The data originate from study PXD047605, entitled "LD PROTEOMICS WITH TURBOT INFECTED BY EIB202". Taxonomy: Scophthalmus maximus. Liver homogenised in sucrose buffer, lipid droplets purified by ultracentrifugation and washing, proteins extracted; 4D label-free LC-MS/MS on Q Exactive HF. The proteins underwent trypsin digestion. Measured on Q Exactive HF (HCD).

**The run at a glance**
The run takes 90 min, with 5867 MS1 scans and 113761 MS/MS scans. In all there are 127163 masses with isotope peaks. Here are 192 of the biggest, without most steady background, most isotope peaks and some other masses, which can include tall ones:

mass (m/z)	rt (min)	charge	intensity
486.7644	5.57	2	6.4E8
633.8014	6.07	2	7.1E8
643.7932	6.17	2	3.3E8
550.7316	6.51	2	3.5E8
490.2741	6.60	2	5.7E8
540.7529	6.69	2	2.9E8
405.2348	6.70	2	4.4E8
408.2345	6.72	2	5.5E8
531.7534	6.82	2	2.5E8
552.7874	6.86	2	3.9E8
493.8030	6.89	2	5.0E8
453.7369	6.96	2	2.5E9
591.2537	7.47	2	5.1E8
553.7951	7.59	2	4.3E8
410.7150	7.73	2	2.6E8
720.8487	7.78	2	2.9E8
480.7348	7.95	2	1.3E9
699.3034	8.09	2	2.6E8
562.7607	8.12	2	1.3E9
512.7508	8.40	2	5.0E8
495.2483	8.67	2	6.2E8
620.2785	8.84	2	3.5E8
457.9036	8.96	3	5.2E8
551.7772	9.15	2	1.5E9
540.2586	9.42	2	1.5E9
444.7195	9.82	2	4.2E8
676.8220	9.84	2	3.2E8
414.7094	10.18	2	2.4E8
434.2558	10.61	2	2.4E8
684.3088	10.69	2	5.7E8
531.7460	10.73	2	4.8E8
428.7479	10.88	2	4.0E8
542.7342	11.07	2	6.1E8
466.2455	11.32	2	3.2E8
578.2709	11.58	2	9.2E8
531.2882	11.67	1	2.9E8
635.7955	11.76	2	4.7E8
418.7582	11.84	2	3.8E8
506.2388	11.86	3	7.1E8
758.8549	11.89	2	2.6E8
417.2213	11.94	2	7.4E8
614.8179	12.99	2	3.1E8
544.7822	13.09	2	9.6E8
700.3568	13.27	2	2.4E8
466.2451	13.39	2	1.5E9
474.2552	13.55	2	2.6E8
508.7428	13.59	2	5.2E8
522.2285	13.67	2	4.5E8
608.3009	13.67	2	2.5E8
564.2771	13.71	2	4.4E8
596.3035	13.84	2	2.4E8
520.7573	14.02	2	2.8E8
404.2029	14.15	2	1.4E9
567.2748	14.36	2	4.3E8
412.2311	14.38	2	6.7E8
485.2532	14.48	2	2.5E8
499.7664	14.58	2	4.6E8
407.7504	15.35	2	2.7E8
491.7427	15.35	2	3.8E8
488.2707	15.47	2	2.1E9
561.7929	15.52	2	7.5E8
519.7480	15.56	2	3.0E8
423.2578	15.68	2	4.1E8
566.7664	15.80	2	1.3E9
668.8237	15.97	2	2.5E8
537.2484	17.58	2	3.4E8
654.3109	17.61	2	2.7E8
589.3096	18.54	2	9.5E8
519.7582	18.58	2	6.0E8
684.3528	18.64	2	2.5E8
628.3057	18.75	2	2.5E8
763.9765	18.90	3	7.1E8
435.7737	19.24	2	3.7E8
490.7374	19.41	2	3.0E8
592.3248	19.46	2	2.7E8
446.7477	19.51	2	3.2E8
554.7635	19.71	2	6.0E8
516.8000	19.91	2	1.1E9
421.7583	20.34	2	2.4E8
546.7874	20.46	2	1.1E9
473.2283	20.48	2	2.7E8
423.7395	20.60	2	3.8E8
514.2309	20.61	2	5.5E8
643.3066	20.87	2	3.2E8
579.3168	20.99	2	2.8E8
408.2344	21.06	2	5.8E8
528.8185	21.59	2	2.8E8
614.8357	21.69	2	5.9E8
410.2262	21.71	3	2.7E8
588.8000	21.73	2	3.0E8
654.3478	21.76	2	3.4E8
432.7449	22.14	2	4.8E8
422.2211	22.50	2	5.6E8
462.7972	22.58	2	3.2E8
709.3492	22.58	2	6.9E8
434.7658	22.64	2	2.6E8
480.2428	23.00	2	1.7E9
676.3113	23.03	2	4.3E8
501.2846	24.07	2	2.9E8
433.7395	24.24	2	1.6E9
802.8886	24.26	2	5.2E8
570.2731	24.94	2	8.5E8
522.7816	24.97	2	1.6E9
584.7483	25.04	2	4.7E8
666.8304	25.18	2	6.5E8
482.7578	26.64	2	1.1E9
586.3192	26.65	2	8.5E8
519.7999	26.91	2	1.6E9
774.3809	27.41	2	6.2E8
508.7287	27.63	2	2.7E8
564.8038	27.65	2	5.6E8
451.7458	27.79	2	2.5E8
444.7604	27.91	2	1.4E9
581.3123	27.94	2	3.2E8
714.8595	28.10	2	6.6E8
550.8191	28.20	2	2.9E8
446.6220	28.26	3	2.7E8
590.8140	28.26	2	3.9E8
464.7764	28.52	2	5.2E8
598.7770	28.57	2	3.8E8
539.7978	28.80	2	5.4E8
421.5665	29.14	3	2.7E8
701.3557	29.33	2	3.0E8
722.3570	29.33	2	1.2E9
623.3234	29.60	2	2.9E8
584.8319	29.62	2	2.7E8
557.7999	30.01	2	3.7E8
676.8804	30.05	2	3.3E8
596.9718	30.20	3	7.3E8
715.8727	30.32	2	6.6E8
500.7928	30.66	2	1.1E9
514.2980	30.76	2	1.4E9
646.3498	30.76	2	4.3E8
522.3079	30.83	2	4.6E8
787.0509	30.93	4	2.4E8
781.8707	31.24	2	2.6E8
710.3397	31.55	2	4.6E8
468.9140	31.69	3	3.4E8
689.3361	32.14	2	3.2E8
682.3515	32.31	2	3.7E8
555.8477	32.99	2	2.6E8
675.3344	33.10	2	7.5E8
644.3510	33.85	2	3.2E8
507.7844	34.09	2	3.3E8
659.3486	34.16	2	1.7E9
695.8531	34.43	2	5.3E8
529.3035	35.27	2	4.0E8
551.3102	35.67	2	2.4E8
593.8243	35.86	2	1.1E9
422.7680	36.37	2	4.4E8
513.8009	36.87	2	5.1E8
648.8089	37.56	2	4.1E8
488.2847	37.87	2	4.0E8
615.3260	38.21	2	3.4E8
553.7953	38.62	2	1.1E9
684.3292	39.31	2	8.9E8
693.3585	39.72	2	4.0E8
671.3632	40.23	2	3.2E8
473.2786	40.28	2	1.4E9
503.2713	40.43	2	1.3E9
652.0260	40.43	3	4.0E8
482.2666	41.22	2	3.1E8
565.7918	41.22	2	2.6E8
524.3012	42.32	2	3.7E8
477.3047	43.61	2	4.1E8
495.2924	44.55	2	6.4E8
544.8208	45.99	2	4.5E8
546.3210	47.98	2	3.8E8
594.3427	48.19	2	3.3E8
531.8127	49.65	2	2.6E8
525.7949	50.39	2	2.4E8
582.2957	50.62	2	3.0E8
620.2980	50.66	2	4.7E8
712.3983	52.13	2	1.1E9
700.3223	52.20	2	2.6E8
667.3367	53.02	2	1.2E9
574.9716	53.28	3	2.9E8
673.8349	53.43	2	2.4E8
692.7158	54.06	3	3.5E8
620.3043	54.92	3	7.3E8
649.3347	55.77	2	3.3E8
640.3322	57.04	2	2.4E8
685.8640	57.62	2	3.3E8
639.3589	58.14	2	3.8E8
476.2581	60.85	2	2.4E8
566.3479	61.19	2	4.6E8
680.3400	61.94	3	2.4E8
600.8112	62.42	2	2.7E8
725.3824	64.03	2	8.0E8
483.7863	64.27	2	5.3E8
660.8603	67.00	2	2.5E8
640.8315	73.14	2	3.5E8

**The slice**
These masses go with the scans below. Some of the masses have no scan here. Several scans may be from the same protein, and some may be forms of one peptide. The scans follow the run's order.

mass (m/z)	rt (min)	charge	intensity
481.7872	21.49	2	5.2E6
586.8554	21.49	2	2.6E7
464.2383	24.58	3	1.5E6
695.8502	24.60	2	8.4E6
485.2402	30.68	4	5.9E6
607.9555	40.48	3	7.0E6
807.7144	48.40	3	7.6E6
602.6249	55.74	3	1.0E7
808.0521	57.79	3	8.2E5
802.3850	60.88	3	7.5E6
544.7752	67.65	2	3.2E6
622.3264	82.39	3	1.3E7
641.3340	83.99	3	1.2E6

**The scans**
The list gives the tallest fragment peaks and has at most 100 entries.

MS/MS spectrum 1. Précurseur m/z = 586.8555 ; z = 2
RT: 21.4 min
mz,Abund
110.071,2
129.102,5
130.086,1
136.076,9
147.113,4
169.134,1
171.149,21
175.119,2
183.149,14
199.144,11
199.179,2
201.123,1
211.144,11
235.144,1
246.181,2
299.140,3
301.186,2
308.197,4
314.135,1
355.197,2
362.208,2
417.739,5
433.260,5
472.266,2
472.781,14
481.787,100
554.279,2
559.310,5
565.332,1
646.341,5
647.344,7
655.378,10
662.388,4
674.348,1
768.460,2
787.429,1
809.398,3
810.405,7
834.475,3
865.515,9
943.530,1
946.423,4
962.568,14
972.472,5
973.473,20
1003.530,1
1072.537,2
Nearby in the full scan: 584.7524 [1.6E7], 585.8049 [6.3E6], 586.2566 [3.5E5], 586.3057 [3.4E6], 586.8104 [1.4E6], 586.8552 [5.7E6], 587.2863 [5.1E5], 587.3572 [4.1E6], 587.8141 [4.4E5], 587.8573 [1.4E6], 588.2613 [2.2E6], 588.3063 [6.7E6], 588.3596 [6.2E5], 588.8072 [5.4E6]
Possible sequences:
1. PLPPLPEKPGK	very strong
Protein: ATP synthase subunit b (SMAX5B_014915, A0A2U9C0A8)
Fragment ions: 147.11 y1 | 301.19 y3 | 655.38 y6 | 768.46 y7 | 865.52 y8 | 433.26 y8++ | 962.57 y9 | 481.79 y9++ | 211.14 b2 | 308.20 b3 | 129.10 y1-H2O | 130.09 y1-NH3 | 472.78 y9-H2O++ | 183.15 a2 | 355.20 internal PEK | 565.33 internal PLPEK | 662.39 internal PPLPEK

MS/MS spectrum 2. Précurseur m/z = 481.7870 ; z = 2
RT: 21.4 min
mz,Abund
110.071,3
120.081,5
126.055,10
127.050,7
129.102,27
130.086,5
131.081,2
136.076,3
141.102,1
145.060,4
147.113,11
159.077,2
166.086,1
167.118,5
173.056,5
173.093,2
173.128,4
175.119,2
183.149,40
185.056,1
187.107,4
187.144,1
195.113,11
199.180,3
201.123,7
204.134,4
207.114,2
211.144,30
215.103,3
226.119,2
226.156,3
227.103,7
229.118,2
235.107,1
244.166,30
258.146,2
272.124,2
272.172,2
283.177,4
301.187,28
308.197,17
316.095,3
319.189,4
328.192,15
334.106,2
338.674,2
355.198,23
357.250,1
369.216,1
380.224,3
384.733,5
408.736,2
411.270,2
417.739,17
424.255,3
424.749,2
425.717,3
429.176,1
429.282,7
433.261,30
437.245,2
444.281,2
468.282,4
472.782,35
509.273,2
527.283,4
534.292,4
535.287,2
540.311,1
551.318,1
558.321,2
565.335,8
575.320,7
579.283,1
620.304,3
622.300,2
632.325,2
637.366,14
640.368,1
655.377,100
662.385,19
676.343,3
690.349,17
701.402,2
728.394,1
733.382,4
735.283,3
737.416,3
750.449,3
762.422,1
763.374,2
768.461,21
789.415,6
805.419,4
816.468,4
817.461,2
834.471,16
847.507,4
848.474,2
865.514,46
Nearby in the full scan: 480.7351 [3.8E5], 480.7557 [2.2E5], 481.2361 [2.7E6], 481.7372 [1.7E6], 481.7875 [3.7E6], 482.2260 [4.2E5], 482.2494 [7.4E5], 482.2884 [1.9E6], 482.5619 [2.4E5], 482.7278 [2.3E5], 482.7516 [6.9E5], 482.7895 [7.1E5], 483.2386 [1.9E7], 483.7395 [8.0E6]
Compared with scan 1, this peptide measures about 210.14 Da lighter. The two peak together, so the shorter may have broken off the longer in the ion source. Shared peaks include scan 1's y1, y3, y6, y7, y8 and y8++.
Possible sequences:
1. PPLPEKPGK	very strong
Protein: ATP synthase subunit b (SMAX5B_014915, A0A2U9C0A8)
Fragment ions: 147.11 y1 | 204.13 y2 | 301.19 y3 | 429.28 y4 | 558.32 y5 | 655.38 y6 | 328.19 y6++ | 768.46 y7 | 384.73 y7++ | 865.51 y8 | 433.26 y8++ | 195.11 b2 | 308.20 b3 | 534.29 b5 | 662.39 b6 | 380.22 b7++ | 816.47 b8 | 408.74 b8++ | 129.10 y1-H2O | 130.09 y1-NH3 | 187.11 y2-NH3 | 283.18 y3-H2O | 411.27 y4-H2O | 540.31 y5-H2O | 637.37 y6-H2O | 319.19 y6-H2O++ | 750.45 y7-H2O | 847.51 y8-H2O | 424.26 y8-H2O++ | 424.75 y8-NH3++ | 167.12 a2 | 472.78 precursor-H2O++ | 183.15 internal PL-CO | 211.14 internal PL | 226.16 internal KP | 227.10 internal PE | 258.15 internal EK | 355.20 internal PEK | 468.28 internal LPEK | 509.27 internal PEKPG | 565.34 internal PLPEK

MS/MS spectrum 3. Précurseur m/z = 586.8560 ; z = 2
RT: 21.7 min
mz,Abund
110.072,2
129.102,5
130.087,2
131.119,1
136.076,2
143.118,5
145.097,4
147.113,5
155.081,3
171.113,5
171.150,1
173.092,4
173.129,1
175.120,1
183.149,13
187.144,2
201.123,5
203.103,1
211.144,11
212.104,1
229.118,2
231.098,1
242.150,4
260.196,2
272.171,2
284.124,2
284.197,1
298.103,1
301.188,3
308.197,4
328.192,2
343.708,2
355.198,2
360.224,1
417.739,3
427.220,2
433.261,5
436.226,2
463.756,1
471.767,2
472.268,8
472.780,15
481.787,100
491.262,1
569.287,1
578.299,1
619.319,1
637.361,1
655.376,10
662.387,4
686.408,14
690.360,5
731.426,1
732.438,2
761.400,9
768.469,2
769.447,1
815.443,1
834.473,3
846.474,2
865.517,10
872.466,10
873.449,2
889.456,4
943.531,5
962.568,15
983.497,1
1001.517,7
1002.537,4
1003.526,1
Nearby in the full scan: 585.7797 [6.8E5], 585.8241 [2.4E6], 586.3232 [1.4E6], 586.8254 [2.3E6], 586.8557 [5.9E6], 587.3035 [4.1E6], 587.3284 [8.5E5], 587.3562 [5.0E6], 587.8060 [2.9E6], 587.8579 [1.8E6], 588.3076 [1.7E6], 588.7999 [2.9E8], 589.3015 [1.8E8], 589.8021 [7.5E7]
The same precursor as scan 1 and at about the same time. Recurring here: scan 1's y1, y3, y6, y7, y8, y8++, y9 and y9++.
Possible sequences:
1. PLPPLPEKPGK	very strong
Protein: ATP synthase subunit b (SMAX5B_014915, A0A2U9C0A8)
Fragment ions: 147.11 y1 | 301.19 y3 | 655.38 y6 | 328.19 y6++ | 768.47 y7 | 865.52 y8 | 433.26 y8++ | 962.57 y9 | 481.79 y9++ | 211.14 b2 | 308.20 b3 | 129.10 y1-H2O | 130.09 y1-NH3 | 637.36 y6-H2O | 472.78 y9-H2O++ | 183.15 a2 | 155.08 internal PG | 355.20 internal PEK | 662.39 internal PPLPEK

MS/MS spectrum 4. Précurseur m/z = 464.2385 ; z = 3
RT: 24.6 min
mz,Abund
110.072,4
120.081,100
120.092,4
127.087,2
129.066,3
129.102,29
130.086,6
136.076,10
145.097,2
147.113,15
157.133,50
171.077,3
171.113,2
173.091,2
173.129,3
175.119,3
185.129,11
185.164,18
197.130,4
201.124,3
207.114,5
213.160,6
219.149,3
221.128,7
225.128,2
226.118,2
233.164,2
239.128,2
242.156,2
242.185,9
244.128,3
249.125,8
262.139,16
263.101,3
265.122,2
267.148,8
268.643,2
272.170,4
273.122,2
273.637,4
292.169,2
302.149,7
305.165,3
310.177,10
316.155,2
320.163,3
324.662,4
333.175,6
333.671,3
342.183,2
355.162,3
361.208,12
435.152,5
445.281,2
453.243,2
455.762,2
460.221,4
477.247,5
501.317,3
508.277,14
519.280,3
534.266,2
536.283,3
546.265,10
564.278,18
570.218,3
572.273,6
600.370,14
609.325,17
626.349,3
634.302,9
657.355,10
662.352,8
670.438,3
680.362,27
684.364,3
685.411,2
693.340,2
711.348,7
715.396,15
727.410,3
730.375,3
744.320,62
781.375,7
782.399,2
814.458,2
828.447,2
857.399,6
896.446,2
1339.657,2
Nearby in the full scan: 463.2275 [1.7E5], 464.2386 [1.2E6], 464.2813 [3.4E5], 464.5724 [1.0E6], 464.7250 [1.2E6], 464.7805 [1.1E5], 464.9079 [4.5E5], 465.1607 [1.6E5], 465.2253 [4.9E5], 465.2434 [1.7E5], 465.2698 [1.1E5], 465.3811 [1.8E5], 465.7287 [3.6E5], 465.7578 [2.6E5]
Possible sequences:
1. KYGQSFATFVDK	very strong
Protein: ATP synthase subunit b (SMAX5B_014915, A0A2U9C0A8)
Fragment ions: 147.11 y1 | 262.14 y2 | 361.21 y3 | 508.28 y4 | 609.33 y5 | 305.17 y5++ | 680.36 y6 | 292.17 b2 | 477.25 b4 | 239.13 b4++ | 564.28 b5 | 711.35 b6 | 129.10 y1-H2O | 130.09 y1-NH3 | 244.13 y2-H2O | 662.35 y6-H2O | 896.45 y8-H2O | 460.22 b4-NH3 | 546.27 b5-H2O | 273.64 b5-H2O++ | 693.34 b6-H2O | 536.28 a5 | 145.10 internal AT-CO | 173.09 internal AT | 221.13 internal TF-CO | 249.13 internal TF | 302.15 internal FAT-H2O | 320.16 internal FAT | 120.08 immonium F | 136.08 immonium Y

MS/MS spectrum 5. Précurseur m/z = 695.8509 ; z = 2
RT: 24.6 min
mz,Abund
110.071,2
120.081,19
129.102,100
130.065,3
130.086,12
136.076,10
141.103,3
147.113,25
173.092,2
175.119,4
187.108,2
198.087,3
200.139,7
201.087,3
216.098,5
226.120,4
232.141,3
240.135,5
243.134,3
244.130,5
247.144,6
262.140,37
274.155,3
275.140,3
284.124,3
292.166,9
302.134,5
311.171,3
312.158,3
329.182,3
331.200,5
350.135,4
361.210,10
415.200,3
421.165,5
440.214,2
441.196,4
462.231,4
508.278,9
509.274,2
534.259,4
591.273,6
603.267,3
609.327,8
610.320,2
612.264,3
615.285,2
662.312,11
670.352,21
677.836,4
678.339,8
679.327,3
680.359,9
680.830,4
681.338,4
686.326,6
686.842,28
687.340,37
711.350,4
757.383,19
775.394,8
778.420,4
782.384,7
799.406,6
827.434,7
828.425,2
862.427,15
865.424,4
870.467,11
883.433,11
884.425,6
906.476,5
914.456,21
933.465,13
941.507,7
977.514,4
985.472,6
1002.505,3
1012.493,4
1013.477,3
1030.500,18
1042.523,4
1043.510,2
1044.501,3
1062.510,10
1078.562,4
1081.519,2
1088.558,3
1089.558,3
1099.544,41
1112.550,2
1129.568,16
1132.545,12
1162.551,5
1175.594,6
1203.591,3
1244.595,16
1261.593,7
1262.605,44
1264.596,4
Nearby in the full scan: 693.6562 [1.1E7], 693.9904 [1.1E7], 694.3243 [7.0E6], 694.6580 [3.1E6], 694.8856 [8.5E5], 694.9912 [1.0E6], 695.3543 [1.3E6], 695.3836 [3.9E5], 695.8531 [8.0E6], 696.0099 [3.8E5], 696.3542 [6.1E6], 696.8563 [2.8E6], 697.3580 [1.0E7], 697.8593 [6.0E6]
Same neutral mass as scan 4, at another charge and at about the same time. The peaks in common include scan 4's b2, b6, y1, y2, y3, y4, y5 and y6.
Possible sequences:
1. KYGQSFATFVDK	very strong
Protein: ATP synthase subunit b (SMAX5B_014915, A0A2U9C0A8)
Fragment ions: 147.11 y1 | 262.14 y2 | 361.21 y3 | 508.28 y4 | 609.33 y5 | 680.36 y6 | 827.43 y7 | 914.46 y8 | 1042.52 y9 | 1099.54 y10 | 1262.61 y11 | 292.17 b2 | 711.35 b6 | 782.38 b7 | 883.43 b8 | 1030.50 b9 | 1129.57 b10 | 1244.60 b11 | 129.10 y1-H2O | 130.09 y1-NH3 | 244.13 y2-H2O | 274.16 b2-H2O | 275.14 b2-NH3 | 865.42 b8-H2O | 1012.49 b9-H2O | 1013.48 b9-NH3 | 1112.55 b10-NH3 | 1002.51 a9 | 687.34 precursor-NH3++ | 173.09 internal AT | 247.14 internal FV | 120.08 immonium F | 136.08 immonium Y
Apparently also in the isolation window: QSLEASLAETEGR/2 at m/z 695.84, with 175.12 y1 | 216.10 b2 | 232.14 y2 | 329.18 b3 | 462.23 y4 | 591.27 y5 | 662.31 y6 | 775.39 y7 | 862.43 y8 | 933.47 y9 | 1062.51 y10 | 1175.59 y11

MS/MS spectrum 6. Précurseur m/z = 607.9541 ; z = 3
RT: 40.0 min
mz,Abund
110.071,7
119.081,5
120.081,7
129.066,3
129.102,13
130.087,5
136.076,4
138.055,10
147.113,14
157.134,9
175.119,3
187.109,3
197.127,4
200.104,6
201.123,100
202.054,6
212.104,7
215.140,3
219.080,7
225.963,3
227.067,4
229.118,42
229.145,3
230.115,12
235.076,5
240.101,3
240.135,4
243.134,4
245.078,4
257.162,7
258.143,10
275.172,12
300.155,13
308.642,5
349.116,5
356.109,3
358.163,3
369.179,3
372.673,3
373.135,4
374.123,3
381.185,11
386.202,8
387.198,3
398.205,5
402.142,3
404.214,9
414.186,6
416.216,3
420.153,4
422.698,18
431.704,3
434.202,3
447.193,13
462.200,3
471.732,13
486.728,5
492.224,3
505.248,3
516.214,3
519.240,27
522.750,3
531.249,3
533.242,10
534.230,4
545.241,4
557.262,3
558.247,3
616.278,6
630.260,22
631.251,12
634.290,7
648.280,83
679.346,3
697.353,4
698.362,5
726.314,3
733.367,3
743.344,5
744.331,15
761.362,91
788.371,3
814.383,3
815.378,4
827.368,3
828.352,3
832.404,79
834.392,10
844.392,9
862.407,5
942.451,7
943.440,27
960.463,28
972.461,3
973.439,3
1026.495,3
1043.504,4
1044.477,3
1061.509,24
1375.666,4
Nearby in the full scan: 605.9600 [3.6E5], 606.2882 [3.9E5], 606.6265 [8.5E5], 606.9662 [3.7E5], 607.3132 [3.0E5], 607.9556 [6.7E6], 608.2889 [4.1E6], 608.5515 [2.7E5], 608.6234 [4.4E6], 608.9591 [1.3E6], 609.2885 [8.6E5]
Possible sequences:
1. DLAM[+15.9949]SNLTQAIEDEQK	very strong
Protein: ATP synthase subunit b (SMAX5B_014915, A0A2U9C0A8)
Fragment ions: 147.11 y1 | 275.17 y2 | 404.21 y3 | 519.24 y4 | 648.28 y5 | 381.19 y6++ | 832.40 y7 | 960.46 y8 | 531.25 y9++ | 1375.67 y12 | 229.12 b2 | 300.16 b3 | 447.19 b4 | 534.23 b5 | 761.36 b7 | 862.41 b8 | 1061.51 b10 | 129.10 y1-H2O | 130.09 y1-NH3 | 257.16 y2-H2O | 258.14 y2-NH3 | 386.20 y3-H2O | 372.67 y6-NH3++ | 814.38 y7-H2O | 815.38 y7-NH3 | 942.45 y8-H2O | 943.44 y8-NH3 | 471.73 y8-H2O++ | 1043.50 y9-H2O | 522.75 y9-NH3++ | 679.35 y12-H2O++ | 788.37 y14-H2O++ | 516.21 b5-H2O | 630.26 b6-H2O | 631.25 b6-NH3 | 697.35 b7-CH4SO | 743.34 b7-H2O | 744.33 b7-NH3 | 844.39 b8-H2O | 972.46 b9-H2O | 973.44 b9-NH3 | 1044.48 b10-NH3 | 201.12 a2 | 197.13 internal LT-H2O | 200.10 internal QA | 212.10 internal TQ-H2O | 215.14 internal LT | 219.08 internal AM[+15.9949] | 227.07 internal ED-H2O | 230.12 internal TQ | 235.08 internal M[+15.9949]S | 243.13 internal IE | 245.08 internal ED | 349.12 internal M[+15.9949]SN | 356.11 internal EDE-H2O | 358.16 internal IED | 373.14 internal DEQ | 374.12 internal EDE | 416.22 internal SNLT | 420.15 internal AM[+15.9949]SN | 462.20 internal M[+15.9949]SNL

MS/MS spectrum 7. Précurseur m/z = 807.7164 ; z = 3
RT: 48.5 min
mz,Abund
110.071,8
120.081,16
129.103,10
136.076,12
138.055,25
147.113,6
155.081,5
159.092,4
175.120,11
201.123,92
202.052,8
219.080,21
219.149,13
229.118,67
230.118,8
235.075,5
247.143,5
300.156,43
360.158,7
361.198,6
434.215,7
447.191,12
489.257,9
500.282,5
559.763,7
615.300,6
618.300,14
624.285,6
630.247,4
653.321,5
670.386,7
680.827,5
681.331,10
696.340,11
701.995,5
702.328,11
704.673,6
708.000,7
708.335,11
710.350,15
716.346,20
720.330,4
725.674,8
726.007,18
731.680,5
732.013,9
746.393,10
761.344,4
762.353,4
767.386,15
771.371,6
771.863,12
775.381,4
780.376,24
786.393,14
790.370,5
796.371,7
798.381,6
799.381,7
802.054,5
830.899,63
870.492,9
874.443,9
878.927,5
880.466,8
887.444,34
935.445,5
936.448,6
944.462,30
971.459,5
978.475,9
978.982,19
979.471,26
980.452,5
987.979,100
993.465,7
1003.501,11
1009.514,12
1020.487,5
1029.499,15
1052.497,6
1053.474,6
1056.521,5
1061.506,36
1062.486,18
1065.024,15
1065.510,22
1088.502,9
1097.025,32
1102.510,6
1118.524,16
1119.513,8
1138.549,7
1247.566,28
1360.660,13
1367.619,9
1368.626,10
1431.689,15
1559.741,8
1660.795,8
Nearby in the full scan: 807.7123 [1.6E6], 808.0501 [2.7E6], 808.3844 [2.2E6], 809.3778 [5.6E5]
Against scan 6, the neutral mass is about 599.29 Da heavier. The peaks in common include scan 6's b2, b3, b4 and b10. Shifted by that mass: scan 6's y1 to 746.39 (y5 here), y2 to 874.44 (y6 here), y3 to 1003.50 (y7 here), y4 to 1118.52 (y8 here), y5 to 1247.57 (y9 here).
Possible sequences:
1. DLAM[+15.9949]SNLTQAIEDEQKEQWR	very strong
Protein: ATP synthase subunit b (SMAX5B_014915, A0A2U9C0A8)
Fragment ions: 175.12 y1 | 361.20 y2 | 489.26 y3 | 618.30 y4 | 746.39 y5 | 874.44 y6 | 1003.50 y7 | 1118.52 y8 | 559.76 y8++ | 1247.57 y9 | 624.29 y9++ | 1360.66 y10 | 680.83 y10++ | 1431.69 y11 | 716.35 y11++ | 1559.74 y12 | 780.38 y12++ | 1660.80 y13 | 830.90 y13++ | 887.44 y14++ | 944.46 y15++ | 987.98 y16++ | 708.00 y17+++ | 1097.03 y18++ | 731.68 y18+++ | 229.12 b2 | 300.16 b3 | 447.19 b4 | 761.34 b7 | 1061.51 b10 | 771.37 y12-H2O++ | 771.86 y12-NH3++ | 878.93 y14-NH3++ | 978.98 y16-H2O++ | 979.47 y16-NH3++ | 1052.50 y17-H2O++ | 1065.02 y18-CH4SO++ | 1088.50 y18-NH3++ | 201.12 a2 | 219.08 internal AM[+15.9949] | 235.08 internal M[+15.9949]S | 159.09 immonium W | 708.34 y17+++ 13C | 732.01 y18+++ 13C

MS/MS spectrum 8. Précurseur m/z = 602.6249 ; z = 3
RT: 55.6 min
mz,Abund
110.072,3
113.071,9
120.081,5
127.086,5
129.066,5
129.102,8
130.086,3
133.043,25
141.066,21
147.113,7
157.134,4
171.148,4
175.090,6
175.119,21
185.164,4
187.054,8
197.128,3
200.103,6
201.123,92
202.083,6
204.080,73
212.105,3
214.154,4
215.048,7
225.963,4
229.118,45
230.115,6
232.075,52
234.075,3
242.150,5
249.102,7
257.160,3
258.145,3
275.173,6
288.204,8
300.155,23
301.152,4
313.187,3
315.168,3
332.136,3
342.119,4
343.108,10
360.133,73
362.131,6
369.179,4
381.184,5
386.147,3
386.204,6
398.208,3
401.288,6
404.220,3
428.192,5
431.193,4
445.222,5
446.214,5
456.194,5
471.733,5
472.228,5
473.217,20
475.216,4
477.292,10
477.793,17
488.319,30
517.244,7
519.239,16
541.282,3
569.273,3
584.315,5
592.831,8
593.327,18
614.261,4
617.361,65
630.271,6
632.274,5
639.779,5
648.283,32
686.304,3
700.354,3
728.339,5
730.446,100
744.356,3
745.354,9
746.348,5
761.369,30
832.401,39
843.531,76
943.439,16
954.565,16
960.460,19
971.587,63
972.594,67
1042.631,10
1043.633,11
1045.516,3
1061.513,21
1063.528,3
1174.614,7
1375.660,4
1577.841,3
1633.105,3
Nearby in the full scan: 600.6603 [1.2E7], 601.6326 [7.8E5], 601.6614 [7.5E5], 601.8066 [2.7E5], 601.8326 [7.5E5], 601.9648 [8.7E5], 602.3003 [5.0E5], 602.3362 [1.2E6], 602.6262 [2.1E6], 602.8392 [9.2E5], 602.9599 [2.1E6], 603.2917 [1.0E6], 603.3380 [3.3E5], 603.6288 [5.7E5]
Compared with scan 6, the neutral mass is about 15.99 Da lighter. The peaks in common include scan 6's y2, y3, y4, y5, y6++, y7, y8 and y12. Moved by the same mass: that scan's b10 to 1045.52.
Possible sequences:
1. DLAMSNLTQAIEDEQK	very strong
Protein: ATP synthase subunit b (SMAX5B_014915, A0A2U9C0A8)
Fragment ions: 147.11 y1 | 275.17 y2 | 404.22 y3 | 519.24 y4 | 648.28 y5 | 761.37 y6 | 381.18 y6++ | 832.40 y7 | 960.46 y8 | 1061.51 y9 | 1174.61 y10 | 1375.66 y12 | 229.12 b2 | 300.16 b3 | 431.19 b4 | 632.27 b6 | 745.35 b7 | 1045.52 b10 | 129.10 y1-H2O | 130.09 y1-NH3 | 257.16 y2-H2O | 258.15 y2-NH3 | 386.20 y3-H2O | 630.27 y5-H2O | 744.36 y6-NH3 | 943.44 y8-NH3 | 471.73 y8-H2O++ | 472.23 y8-NH3++ | 614.26 b6-H2O | 728.34 b7-NH3 | 201.12 a2 | 301.15 internal TQA | 313.19 internal QAI | 315.17 internal SNL
Apparently also in the isolation window: C[+57.0215]AQLLESLIR/2 at m/z 601.83, with 175.12 y1 | 232.08 b2 | 288.20 y2 | 360.13 b3 | 401.29 y3 | 473.22 b4 | 488.32 y4 | 617.36 y5 | 730.45 y6 | 843.53 y7 | 971.59 y8 | 1042.63 y9

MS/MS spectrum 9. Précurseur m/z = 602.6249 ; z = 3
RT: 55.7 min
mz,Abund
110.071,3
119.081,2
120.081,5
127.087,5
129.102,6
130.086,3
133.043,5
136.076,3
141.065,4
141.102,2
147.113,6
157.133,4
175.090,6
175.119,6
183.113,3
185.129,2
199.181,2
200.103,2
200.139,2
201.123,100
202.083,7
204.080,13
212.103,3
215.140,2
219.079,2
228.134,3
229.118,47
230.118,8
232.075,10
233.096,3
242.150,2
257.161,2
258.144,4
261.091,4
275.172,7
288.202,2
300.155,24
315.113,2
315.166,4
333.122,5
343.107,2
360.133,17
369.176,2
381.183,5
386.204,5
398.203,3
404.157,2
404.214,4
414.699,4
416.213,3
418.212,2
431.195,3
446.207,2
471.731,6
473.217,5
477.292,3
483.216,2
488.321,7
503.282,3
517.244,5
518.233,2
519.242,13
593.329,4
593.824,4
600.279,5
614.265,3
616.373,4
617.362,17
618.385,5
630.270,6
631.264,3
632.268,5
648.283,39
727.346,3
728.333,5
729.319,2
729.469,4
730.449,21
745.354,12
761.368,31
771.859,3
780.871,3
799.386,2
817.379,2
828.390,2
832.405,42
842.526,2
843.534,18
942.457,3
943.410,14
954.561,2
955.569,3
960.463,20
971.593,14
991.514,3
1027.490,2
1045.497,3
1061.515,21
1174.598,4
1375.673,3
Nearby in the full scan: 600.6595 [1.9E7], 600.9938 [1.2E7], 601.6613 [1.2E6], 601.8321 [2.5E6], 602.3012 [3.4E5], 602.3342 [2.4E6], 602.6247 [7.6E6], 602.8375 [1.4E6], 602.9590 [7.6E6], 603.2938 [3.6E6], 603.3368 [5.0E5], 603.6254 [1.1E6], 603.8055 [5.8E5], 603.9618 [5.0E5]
Same precursor as scan 8 and at about the same time. Recurring here: scan 8's y5, y6, y6++, y7, y8, y9, y10 and y12.
Possible sequences:
1. DLAMSNLTQAIEDEQK	very strong
Protein: ATP synthase subunit b (SMAX5B_014915, A0A2U9C0A8)
Fragment ions: 147.11 y1 | 275.17 y2 | 404.21 y3 | 519.24 y4 | 648.28 y5 | 761.37 y6 | 381.18 y6++ | 832.41 y7 | 960.46 y8 | 1061.52 y9 | 1174.60 y10 | 1375.67 y12 | 229.12 b2 | 300.16 b3 | 431.20 b4 | 518.23 b5 | 632.27 b6 | 745.35 b7 | 1045.50 b10 | 129.10 y1-H2O | 130.09 y1-NH3 | 257.16 y2-H2O | 258.14 y2-NH3 | 386.20 y3-H2O | 630.27 y5-H2O | 631.26 y5-NH3 | 942.46 y8-H2O | 471.73 y8-H2O++ | 780.87 y14-NH3++ | 614.27 b6-H2O | 727.35 b7-H2O | 728.33 b7-NH3 | 828.39 b8-H2O | 1027.49 b10-H2O | 201.12 a2 | 157.13 internal LA-CO | 185.13 internal LA | 200.10 internal QA | 200.14 internal NL-CO | 202.08 internal SN | 215.14 internal LT | 219.08 internal MS | 228.13 internal NL | 315.11 internal MSN-H2O | 315.17 internal SNL | 333.12 internal MSN | 404.16 internal AMSN | 416.21 internal SNLT | 446.21 internal MSNL
Apparently also in the isolation window: C[+57.0215]AQLLESLIR/2 at m/z 601.83, with 175.12 y1 | 232.08 b2 | 288.20 y2 | 360.13 b3 | 473.22 b4 | 488.32 y4 | 617.36 y5 | 730.45 y6 | 843.53 y7 | 971.59 y8

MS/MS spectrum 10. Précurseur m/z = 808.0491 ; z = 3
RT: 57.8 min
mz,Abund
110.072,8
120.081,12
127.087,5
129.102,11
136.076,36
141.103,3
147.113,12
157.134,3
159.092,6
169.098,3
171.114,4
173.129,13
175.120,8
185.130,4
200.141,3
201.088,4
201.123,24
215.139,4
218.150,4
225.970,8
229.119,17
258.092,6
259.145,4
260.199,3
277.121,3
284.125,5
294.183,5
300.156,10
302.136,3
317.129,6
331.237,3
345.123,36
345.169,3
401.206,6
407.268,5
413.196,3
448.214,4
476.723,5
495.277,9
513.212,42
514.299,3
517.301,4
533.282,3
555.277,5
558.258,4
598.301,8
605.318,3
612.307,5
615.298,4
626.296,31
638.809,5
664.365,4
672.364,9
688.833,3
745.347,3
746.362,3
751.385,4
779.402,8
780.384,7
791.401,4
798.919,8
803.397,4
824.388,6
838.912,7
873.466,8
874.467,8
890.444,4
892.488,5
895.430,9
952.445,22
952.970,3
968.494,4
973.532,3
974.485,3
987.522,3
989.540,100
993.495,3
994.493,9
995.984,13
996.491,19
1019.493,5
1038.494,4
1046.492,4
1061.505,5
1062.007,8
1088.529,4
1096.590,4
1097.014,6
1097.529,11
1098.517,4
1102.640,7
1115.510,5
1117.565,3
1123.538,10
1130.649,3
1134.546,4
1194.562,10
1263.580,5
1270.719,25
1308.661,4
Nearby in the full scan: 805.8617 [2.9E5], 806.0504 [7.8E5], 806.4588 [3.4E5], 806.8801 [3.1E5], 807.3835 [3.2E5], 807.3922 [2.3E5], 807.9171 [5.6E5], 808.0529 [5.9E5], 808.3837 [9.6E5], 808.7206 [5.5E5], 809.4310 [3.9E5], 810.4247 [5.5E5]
Possible sequences: not identified

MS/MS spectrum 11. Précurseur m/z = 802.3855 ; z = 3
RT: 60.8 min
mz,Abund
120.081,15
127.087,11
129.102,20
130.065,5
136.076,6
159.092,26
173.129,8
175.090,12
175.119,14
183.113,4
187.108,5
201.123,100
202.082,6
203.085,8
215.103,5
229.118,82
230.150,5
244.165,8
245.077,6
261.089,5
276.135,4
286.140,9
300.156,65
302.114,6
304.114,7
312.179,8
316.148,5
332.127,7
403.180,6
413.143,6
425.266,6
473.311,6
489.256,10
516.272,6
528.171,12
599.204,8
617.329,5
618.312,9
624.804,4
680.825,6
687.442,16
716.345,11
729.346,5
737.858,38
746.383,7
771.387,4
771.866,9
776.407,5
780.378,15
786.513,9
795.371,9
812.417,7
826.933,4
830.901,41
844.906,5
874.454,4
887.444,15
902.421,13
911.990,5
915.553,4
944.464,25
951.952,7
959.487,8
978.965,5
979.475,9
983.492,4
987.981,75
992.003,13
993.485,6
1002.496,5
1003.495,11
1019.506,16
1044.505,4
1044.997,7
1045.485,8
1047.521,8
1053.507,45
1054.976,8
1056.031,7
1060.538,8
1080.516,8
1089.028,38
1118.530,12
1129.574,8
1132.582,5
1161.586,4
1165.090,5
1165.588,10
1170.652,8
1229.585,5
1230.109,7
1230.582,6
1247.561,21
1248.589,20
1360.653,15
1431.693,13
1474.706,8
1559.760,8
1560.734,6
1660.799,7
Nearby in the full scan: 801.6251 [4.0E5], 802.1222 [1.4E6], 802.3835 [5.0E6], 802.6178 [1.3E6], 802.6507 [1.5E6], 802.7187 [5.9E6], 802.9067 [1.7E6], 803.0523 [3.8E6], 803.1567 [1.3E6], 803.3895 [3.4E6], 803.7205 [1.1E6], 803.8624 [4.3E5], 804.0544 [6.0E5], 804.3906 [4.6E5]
Compared with scan 7, this peptide measures about 15.99 Da lighter. The peaks in common include that scan's y11++, y12, y12++, y13, y13++, y14++, y15++ and y16++. Shifted by that mass, divided by the ion's charge: scan 7's y18++ to 1089.03.
Possible sequences:
1. DLAMSNLTQAIEDEQKEQWR	very strong
Protein: ATP synthase subunit b (SMAX5B_014915, A0A2U9C0A8)
Fragment ions: 175.12 y1 | 489.26 y3 | 746.38 y5 | 874.45 y6 | 1003.50 y7 | 1118.53 y8 | 1247.56 y9 | 1360.65 y10 | 680.83 y10++ | 1431.69 y11 | 716.35 y11++ | 1559.76 y12 | 780.38 y12++ | 1660.80 y13 | 830.90 y13++ | 887.44 y14++ | 944.46 y15++ | 987.98 y16++ | 1053.51 y17++ | 1089.03 y18++ | 229.12 b2 | 300.16 b3 | 1045.49 b10 | 771.87 y12-NH3++ | 978.97 y16-H2O++ | 979.48 y16-NH3++ | 1044.51 y17-H2O++ | 1045.00 y17-NH3++ | 1080.52 y18-NH3++ | 201.12 a2 | 175.09 internal AM-CO | 202.08 internal SN | 203.09 internal AM | 159.09 immonium W
Apparently also in the isolation window: EDWDAMEAFQC[+57.0215]AVTHAEGNQEVTITKPK/4 at m/z 802.12, with 244.17 y2 | 245.08 b2 | 473.31 y4 | 687.44 y6 | 786.51 y7 | 915.55 y8

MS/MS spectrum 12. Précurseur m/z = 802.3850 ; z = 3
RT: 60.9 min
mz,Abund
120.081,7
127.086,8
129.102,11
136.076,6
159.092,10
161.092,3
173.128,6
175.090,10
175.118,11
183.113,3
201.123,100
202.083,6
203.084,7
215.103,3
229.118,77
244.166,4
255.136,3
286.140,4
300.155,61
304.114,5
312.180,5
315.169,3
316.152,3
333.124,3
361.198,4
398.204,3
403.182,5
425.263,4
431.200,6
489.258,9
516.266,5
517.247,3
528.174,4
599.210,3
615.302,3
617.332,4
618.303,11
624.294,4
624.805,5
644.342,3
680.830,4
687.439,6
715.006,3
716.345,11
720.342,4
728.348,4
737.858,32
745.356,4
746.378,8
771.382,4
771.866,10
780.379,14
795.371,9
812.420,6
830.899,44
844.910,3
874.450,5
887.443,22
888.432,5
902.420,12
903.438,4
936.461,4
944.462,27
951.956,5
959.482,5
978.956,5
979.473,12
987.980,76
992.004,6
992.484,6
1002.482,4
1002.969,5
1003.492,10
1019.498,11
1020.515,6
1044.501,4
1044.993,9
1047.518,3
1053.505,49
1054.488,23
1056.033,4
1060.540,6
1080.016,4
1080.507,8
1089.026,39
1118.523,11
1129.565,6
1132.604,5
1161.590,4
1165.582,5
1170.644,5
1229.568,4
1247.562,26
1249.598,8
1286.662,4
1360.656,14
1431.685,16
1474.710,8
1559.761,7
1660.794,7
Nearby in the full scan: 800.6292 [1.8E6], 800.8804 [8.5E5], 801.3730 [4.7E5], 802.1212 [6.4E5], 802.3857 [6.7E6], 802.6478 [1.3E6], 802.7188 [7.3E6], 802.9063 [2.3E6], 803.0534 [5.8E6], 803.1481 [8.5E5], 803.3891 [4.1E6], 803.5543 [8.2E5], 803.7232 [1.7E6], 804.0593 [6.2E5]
The same precursor as scan 11 and at about the same time. Recurring here: scan 11's y12++, y13, y13++, y14++, y15++, y16++, y17++ and y18++.
Possible sequences:
1. DLAMSNLTQAIEDEQKEQWR	very strong
Protein: ATP synthase subunit b (SMAX5B_014915, A0A2U9C0A8)
Fragment ions: 175.12 y1 | 361.20 y2 | 489.26 y3 | 618.30 y4 | 874.45 y6 | 1003.49 y7 | 1118.52 y8 | 1247.56 y9 | 624.29 y9++ | 1360.66 y10 | 680.83 y10++ | 1431.69 y11 | 716.35 y11++ | 1559.76 y12 | 780.38 y12++ | 1660.79 y13 | 830.90 y13++ | 887.44 y14++ | 944.46 y15++ | 987.98 y16++ | 1053.51 y17++ | 1089.03 y18++ | 229.12 b2 | 300.16 b3 | 431.20 b4 | 745.36 b7 | 1229.57 y9-H2O | 771.38 y12-H2O++ | 771.87 y12-NH3++ | 979.47 y16-NH3++ | 1044.50 y17-H2O++ | 1044.99 y17-NH3++ | 1080.02 y18-H2O++ | 1080.51 y18-NH3++ | 201.12 a2 | 175.09 internal AM-CO | 202.08 internal SN | 203.08 internal AM | 315.17 internal SNL | 333.12 internal MSN | 159.09 immonium W

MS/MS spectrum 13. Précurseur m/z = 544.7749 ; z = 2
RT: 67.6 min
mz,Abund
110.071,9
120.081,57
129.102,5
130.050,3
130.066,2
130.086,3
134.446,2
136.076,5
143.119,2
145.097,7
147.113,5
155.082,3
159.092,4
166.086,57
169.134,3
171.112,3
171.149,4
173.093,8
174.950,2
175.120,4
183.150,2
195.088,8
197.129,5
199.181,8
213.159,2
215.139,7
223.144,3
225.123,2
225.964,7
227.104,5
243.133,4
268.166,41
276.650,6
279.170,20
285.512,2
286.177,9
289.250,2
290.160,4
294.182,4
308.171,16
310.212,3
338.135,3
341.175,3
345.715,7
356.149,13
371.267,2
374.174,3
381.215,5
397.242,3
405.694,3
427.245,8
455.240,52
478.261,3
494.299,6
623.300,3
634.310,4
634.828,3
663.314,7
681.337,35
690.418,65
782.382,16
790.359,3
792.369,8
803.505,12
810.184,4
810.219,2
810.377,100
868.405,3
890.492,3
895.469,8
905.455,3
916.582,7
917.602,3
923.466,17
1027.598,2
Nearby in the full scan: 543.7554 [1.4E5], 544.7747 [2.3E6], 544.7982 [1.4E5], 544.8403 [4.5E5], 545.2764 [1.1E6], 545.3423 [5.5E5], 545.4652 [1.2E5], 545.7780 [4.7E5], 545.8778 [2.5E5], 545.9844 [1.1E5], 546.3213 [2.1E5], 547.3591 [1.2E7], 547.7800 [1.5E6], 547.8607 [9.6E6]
Possible sequences:
1. HGIFPEELF	very strong
Protein: ATP synthase subunit b (SMAX5B_014915, A0A2U9C0A8)
Fragment ions: 166.09 y1 | 279.17 y2 | 634.31 y5 | 195.09 b2 | 308.17 b3 | 455.24 b4 | 276.65 b5++ | 681.34 b6 | 341.18 b6++ | 810.38 b7 | 405.69 b7++ | 923.47 b8 | 290.16 b3-H2O | 792.37 b7-H2O | 905.46 b8-H2O | 427.25 a4 | 782.38 a7 | 895.47 a8 | 143.12 internal GI-CO | 171.11 internal GI | 215.14 internal EL-CO | 225.12 internal EL-H2O | 227.10 internal PE | 243.13 internal EL | 338.14 internal PEE-H2O | 356.15 internal PEE | 374.17 internal FPE | 110.07 immonium H | 120.08 immonium F

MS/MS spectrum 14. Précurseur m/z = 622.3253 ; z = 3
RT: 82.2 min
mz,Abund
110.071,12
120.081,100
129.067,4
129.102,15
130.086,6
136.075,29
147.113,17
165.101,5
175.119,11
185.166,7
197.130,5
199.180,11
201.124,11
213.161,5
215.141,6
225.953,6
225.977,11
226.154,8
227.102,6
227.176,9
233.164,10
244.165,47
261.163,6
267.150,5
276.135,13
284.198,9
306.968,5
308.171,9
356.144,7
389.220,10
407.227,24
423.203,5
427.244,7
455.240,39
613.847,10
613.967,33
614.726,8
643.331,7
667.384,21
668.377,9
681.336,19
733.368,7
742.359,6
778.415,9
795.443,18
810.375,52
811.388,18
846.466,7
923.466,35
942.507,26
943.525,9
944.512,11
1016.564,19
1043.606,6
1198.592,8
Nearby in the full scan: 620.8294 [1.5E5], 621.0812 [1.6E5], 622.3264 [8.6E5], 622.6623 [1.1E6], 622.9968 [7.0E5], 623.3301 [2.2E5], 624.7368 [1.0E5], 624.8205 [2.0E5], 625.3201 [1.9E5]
Relative to scan 13, this peptide measures about 776.42 Da heavier. The peaks in common include that scan's b3, b4, b6, b7 and b8. Shifted by that mass: that scan's y1 to 942.51 (y7 here).
Possible sequences:
1. HGIFPEELFQFLYPK	very strong
Protein: ATP synthase subunit b (SMAX5B_014915, A0A2U9C0A8)
Fragment ions: 147.11 y1 | 244.17 y2 | 407.23 y3 | 667.38 y5 | 795.44 y6 | 942.51 y7 | 308.17 b3 | 455.24 b4 | 681.34 b6 | 810.38 b7 | 923.47 b8 | 1198.59 b10 | 129.10 y1-H2O | 130.09 y1-NH3 | 226.15 y2-H2O | 389.22 y3-H2O | 778.42 y6-NH3 | 427.24 a4 | 227.10 internal PE | 276.14 internal FQ | 356.14 internal PEE | 423.20 internal FQF | 110.07 immonium H | 120.08 immonium F | 136.08 immonium Y

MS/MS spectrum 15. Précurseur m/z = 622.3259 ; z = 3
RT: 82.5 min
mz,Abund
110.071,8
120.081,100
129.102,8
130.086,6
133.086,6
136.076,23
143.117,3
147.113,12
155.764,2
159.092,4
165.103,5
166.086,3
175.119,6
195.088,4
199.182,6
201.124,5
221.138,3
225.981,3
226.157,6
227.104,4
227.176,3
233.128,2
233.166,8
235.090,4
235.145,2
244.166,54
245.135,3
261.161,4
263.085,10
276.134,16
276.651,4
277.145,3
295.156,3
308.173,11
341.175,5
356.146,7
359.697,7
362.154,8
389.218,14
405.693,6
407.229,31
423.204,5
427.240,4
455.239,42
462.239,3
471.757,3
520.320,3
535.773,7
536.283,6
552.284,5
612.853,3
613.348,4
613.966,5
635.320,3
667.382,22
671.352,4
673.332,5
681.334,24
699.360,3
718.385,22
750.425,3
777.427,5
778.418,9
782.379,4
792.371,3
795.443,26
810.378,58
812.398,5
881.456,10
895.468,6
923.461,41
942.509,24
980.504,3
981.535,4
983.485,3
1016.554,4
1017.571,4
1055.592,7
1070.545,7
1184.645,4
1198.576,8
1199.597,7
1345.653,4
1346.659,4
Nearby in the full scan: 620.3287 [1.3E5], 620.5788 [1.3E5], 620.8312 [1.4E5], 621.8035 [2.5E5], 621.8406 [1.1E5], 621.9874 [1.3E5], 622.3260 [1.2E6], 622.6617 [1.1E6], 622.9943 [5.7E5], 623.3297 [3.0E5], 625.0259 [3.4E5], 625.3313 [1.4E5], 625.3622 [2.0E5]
Same precursor as scan 14 and at about the same time. Recurring here: scan 14's b8, b10, y1, y2, y3, y5, y6 and y7.
Possible sequences:
1. HGIFPEELFQFLYPK	very strong
Protein: ATP synthase subunit b (SMAX5B_014915, A0A2U9C0A8)
Fragment ions: 147.11 y1 | 244.17 y2 | 407.23 y3 | 520.32 y4 | 667.38 y5 | 795.44 y6 | 942.51 y7 | 471.76 y7++ | 1055.59 y8 | 1184.65 y9 | 195.09 b2 | 308.17 b3 | 455.24 b4 | 276.65 b5++ | 681.33 b6 | 341.18 b6++ | 810.38 b7 | 405.69 b7++ | 923.46 b8 | 462.24 b8++ | 535.77 b9++ | 1198.58 b10 | 1345.65 b11 | 673.33 b11++ | 129.10 y1-H2O | 130.09 y1-NH3 | 226.16 y2-H2O | 389.22 y3-H2O | 778.42 y6-NH3 | 792.37 b7-H2O | 782.38 a7 | 895.47 a8 | 227.10 internal PE | 233.17 internal IF-CO | 261.16 internal IF | 276.13 internal FQ | 356.15 internal PEE | 423.20 internal FQF | 536.28 internal LFQF | 552.28 internal QFLY | 110.07 immonium H | 120.08 immonium F | 136.08 immonium Y | 1346.66 b11 13C

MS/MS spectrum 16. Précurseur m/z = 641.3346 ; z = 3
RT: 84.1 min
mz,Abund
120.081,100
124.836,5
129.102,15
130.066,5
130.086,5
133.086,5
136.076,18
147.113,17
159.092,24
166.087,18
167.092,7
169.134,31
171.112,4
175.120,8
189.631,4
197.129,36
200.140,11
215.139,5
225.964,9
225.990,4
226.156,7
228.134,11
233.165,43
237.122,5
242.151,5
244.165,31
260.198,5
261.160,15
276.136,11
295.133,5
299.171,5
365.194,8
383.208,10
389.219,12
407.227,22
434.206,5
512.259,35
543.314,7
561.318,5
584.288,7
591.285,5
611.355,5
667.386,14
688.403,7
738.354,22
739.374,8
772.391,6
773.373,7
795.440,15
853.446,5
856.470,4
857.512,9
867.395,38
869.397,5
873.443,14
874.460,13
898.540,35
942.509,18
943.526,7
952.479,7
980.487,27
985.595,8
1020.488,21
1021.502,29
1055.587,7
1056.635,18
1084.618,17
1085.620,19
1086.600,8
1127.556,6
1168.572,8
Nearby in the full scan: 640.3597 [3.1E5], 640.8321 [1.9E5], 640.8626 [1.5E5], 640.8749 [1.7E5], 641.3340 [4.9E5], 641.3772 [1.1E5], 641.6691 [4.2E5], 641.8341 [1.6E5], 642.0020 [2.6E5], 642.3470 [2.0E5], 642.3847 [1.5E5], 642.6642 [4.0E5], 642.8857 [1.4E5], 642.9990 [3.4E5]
Against scan 15, the neutral mass is about 57.03 Da heavier. The peaks in common include scan 15's y1, y2, y3, y5, y6, y7 and y8. Shifted by that mass, divided by the ion's charge: that scan's b3 to 365.19, b4 to 512.26, b6 to 738.35, b7 to 867.40, b7++ to 434.21.
Possible sequences:
1. [+57.0215]-HGIFPEELFQFLYPK	weak
2. H[+57.0215]GIFPEELFQFLYPK	very weak
The site of the modification is ambiguous.
Protein: ATP synthase subunit b (SMAX5B_014915, A0A2U9C0A8), if the peptide is right
Fragment ions, taking the likeliest candidate: 147.11 y1 | 244.17 y2 | 407.23 y3 | 667.39 y5 | 795.44 y6 | 942.51 y7 | 1055.59 y8 | 365.19 b3 | 512.26 b4 | 738.35 b6 | 867.40 b7 | 434.21 b7++ | 980.49 b8 | 1127.56 b9 | 129.10 y1-H2O | 130.09 y1-NH3 | 226.16 y2-H2O | 389.22 y3-H2O | 167.09 a1 | 120.08 immonium F | 136.08 immonium Y

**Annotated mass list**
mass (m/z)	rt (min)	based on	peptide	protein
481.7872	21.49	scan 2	PPLPEKPGK	ATP synthase subunit b (A0A2U9C0A8)
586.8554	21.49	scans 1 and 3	PLPPLPEKPGK	ATP synthase subunit b (A0A2U9C0A8)
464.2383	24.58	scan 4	KYGQSFATFVDK	ATP synthase subunit b (A0A2U9C0A8)
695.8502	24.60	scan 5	KYGQSFATFVDK	ATP synthase subunit b (A0A2U9C0A8)
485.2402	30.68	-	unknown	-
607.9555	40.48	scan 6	DLAM[+15.9949]SNLTQAIEDEQK	ATP synthase subunit b (A0A2U9C0A8)
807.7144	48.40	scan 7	DLAM[+15.9949]SNLTQAIEDEQKEQWR	ATP synthase subunit b (A0A2U9C0A8)
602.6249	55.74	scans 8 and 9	DLAMSNLTQAIEDEQK	ATP synthase subunit b (A0A2U9C0A8)
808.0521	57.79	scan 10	unknown	-
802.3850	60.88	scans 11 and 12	DLAMSNLTQAIEDEQKEQWR	ATP synthase subunit b (A0A2U9C0A8)
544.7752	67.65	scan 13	HGIFPEELF	ATP synthase subunit b (A0A2U9C0A8)
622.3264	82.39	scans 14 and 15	HGIFPEELFQFLYPK	ATP synthase subunit b (A0A2U9C0A8)
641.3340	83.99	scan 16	[+57.0215]-HGIFPEELFQFLYPK (uncertain)	ATP synthase subunit b (A0A2U9C0A8), if the peptide is right

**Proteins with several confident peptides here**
- Scans 1, 2, 3, 4, 5, 6, 7, 8, 9, 11, 12, 13, 14 and 15: 7 peptides of ATP synthase subunit b (SMAX5B_014915, A0A2U9C0A8). These scans cover residues 39-49, 52-66, 111-122 and 136-155 of its 252 residues. Scan 16 may belong here too.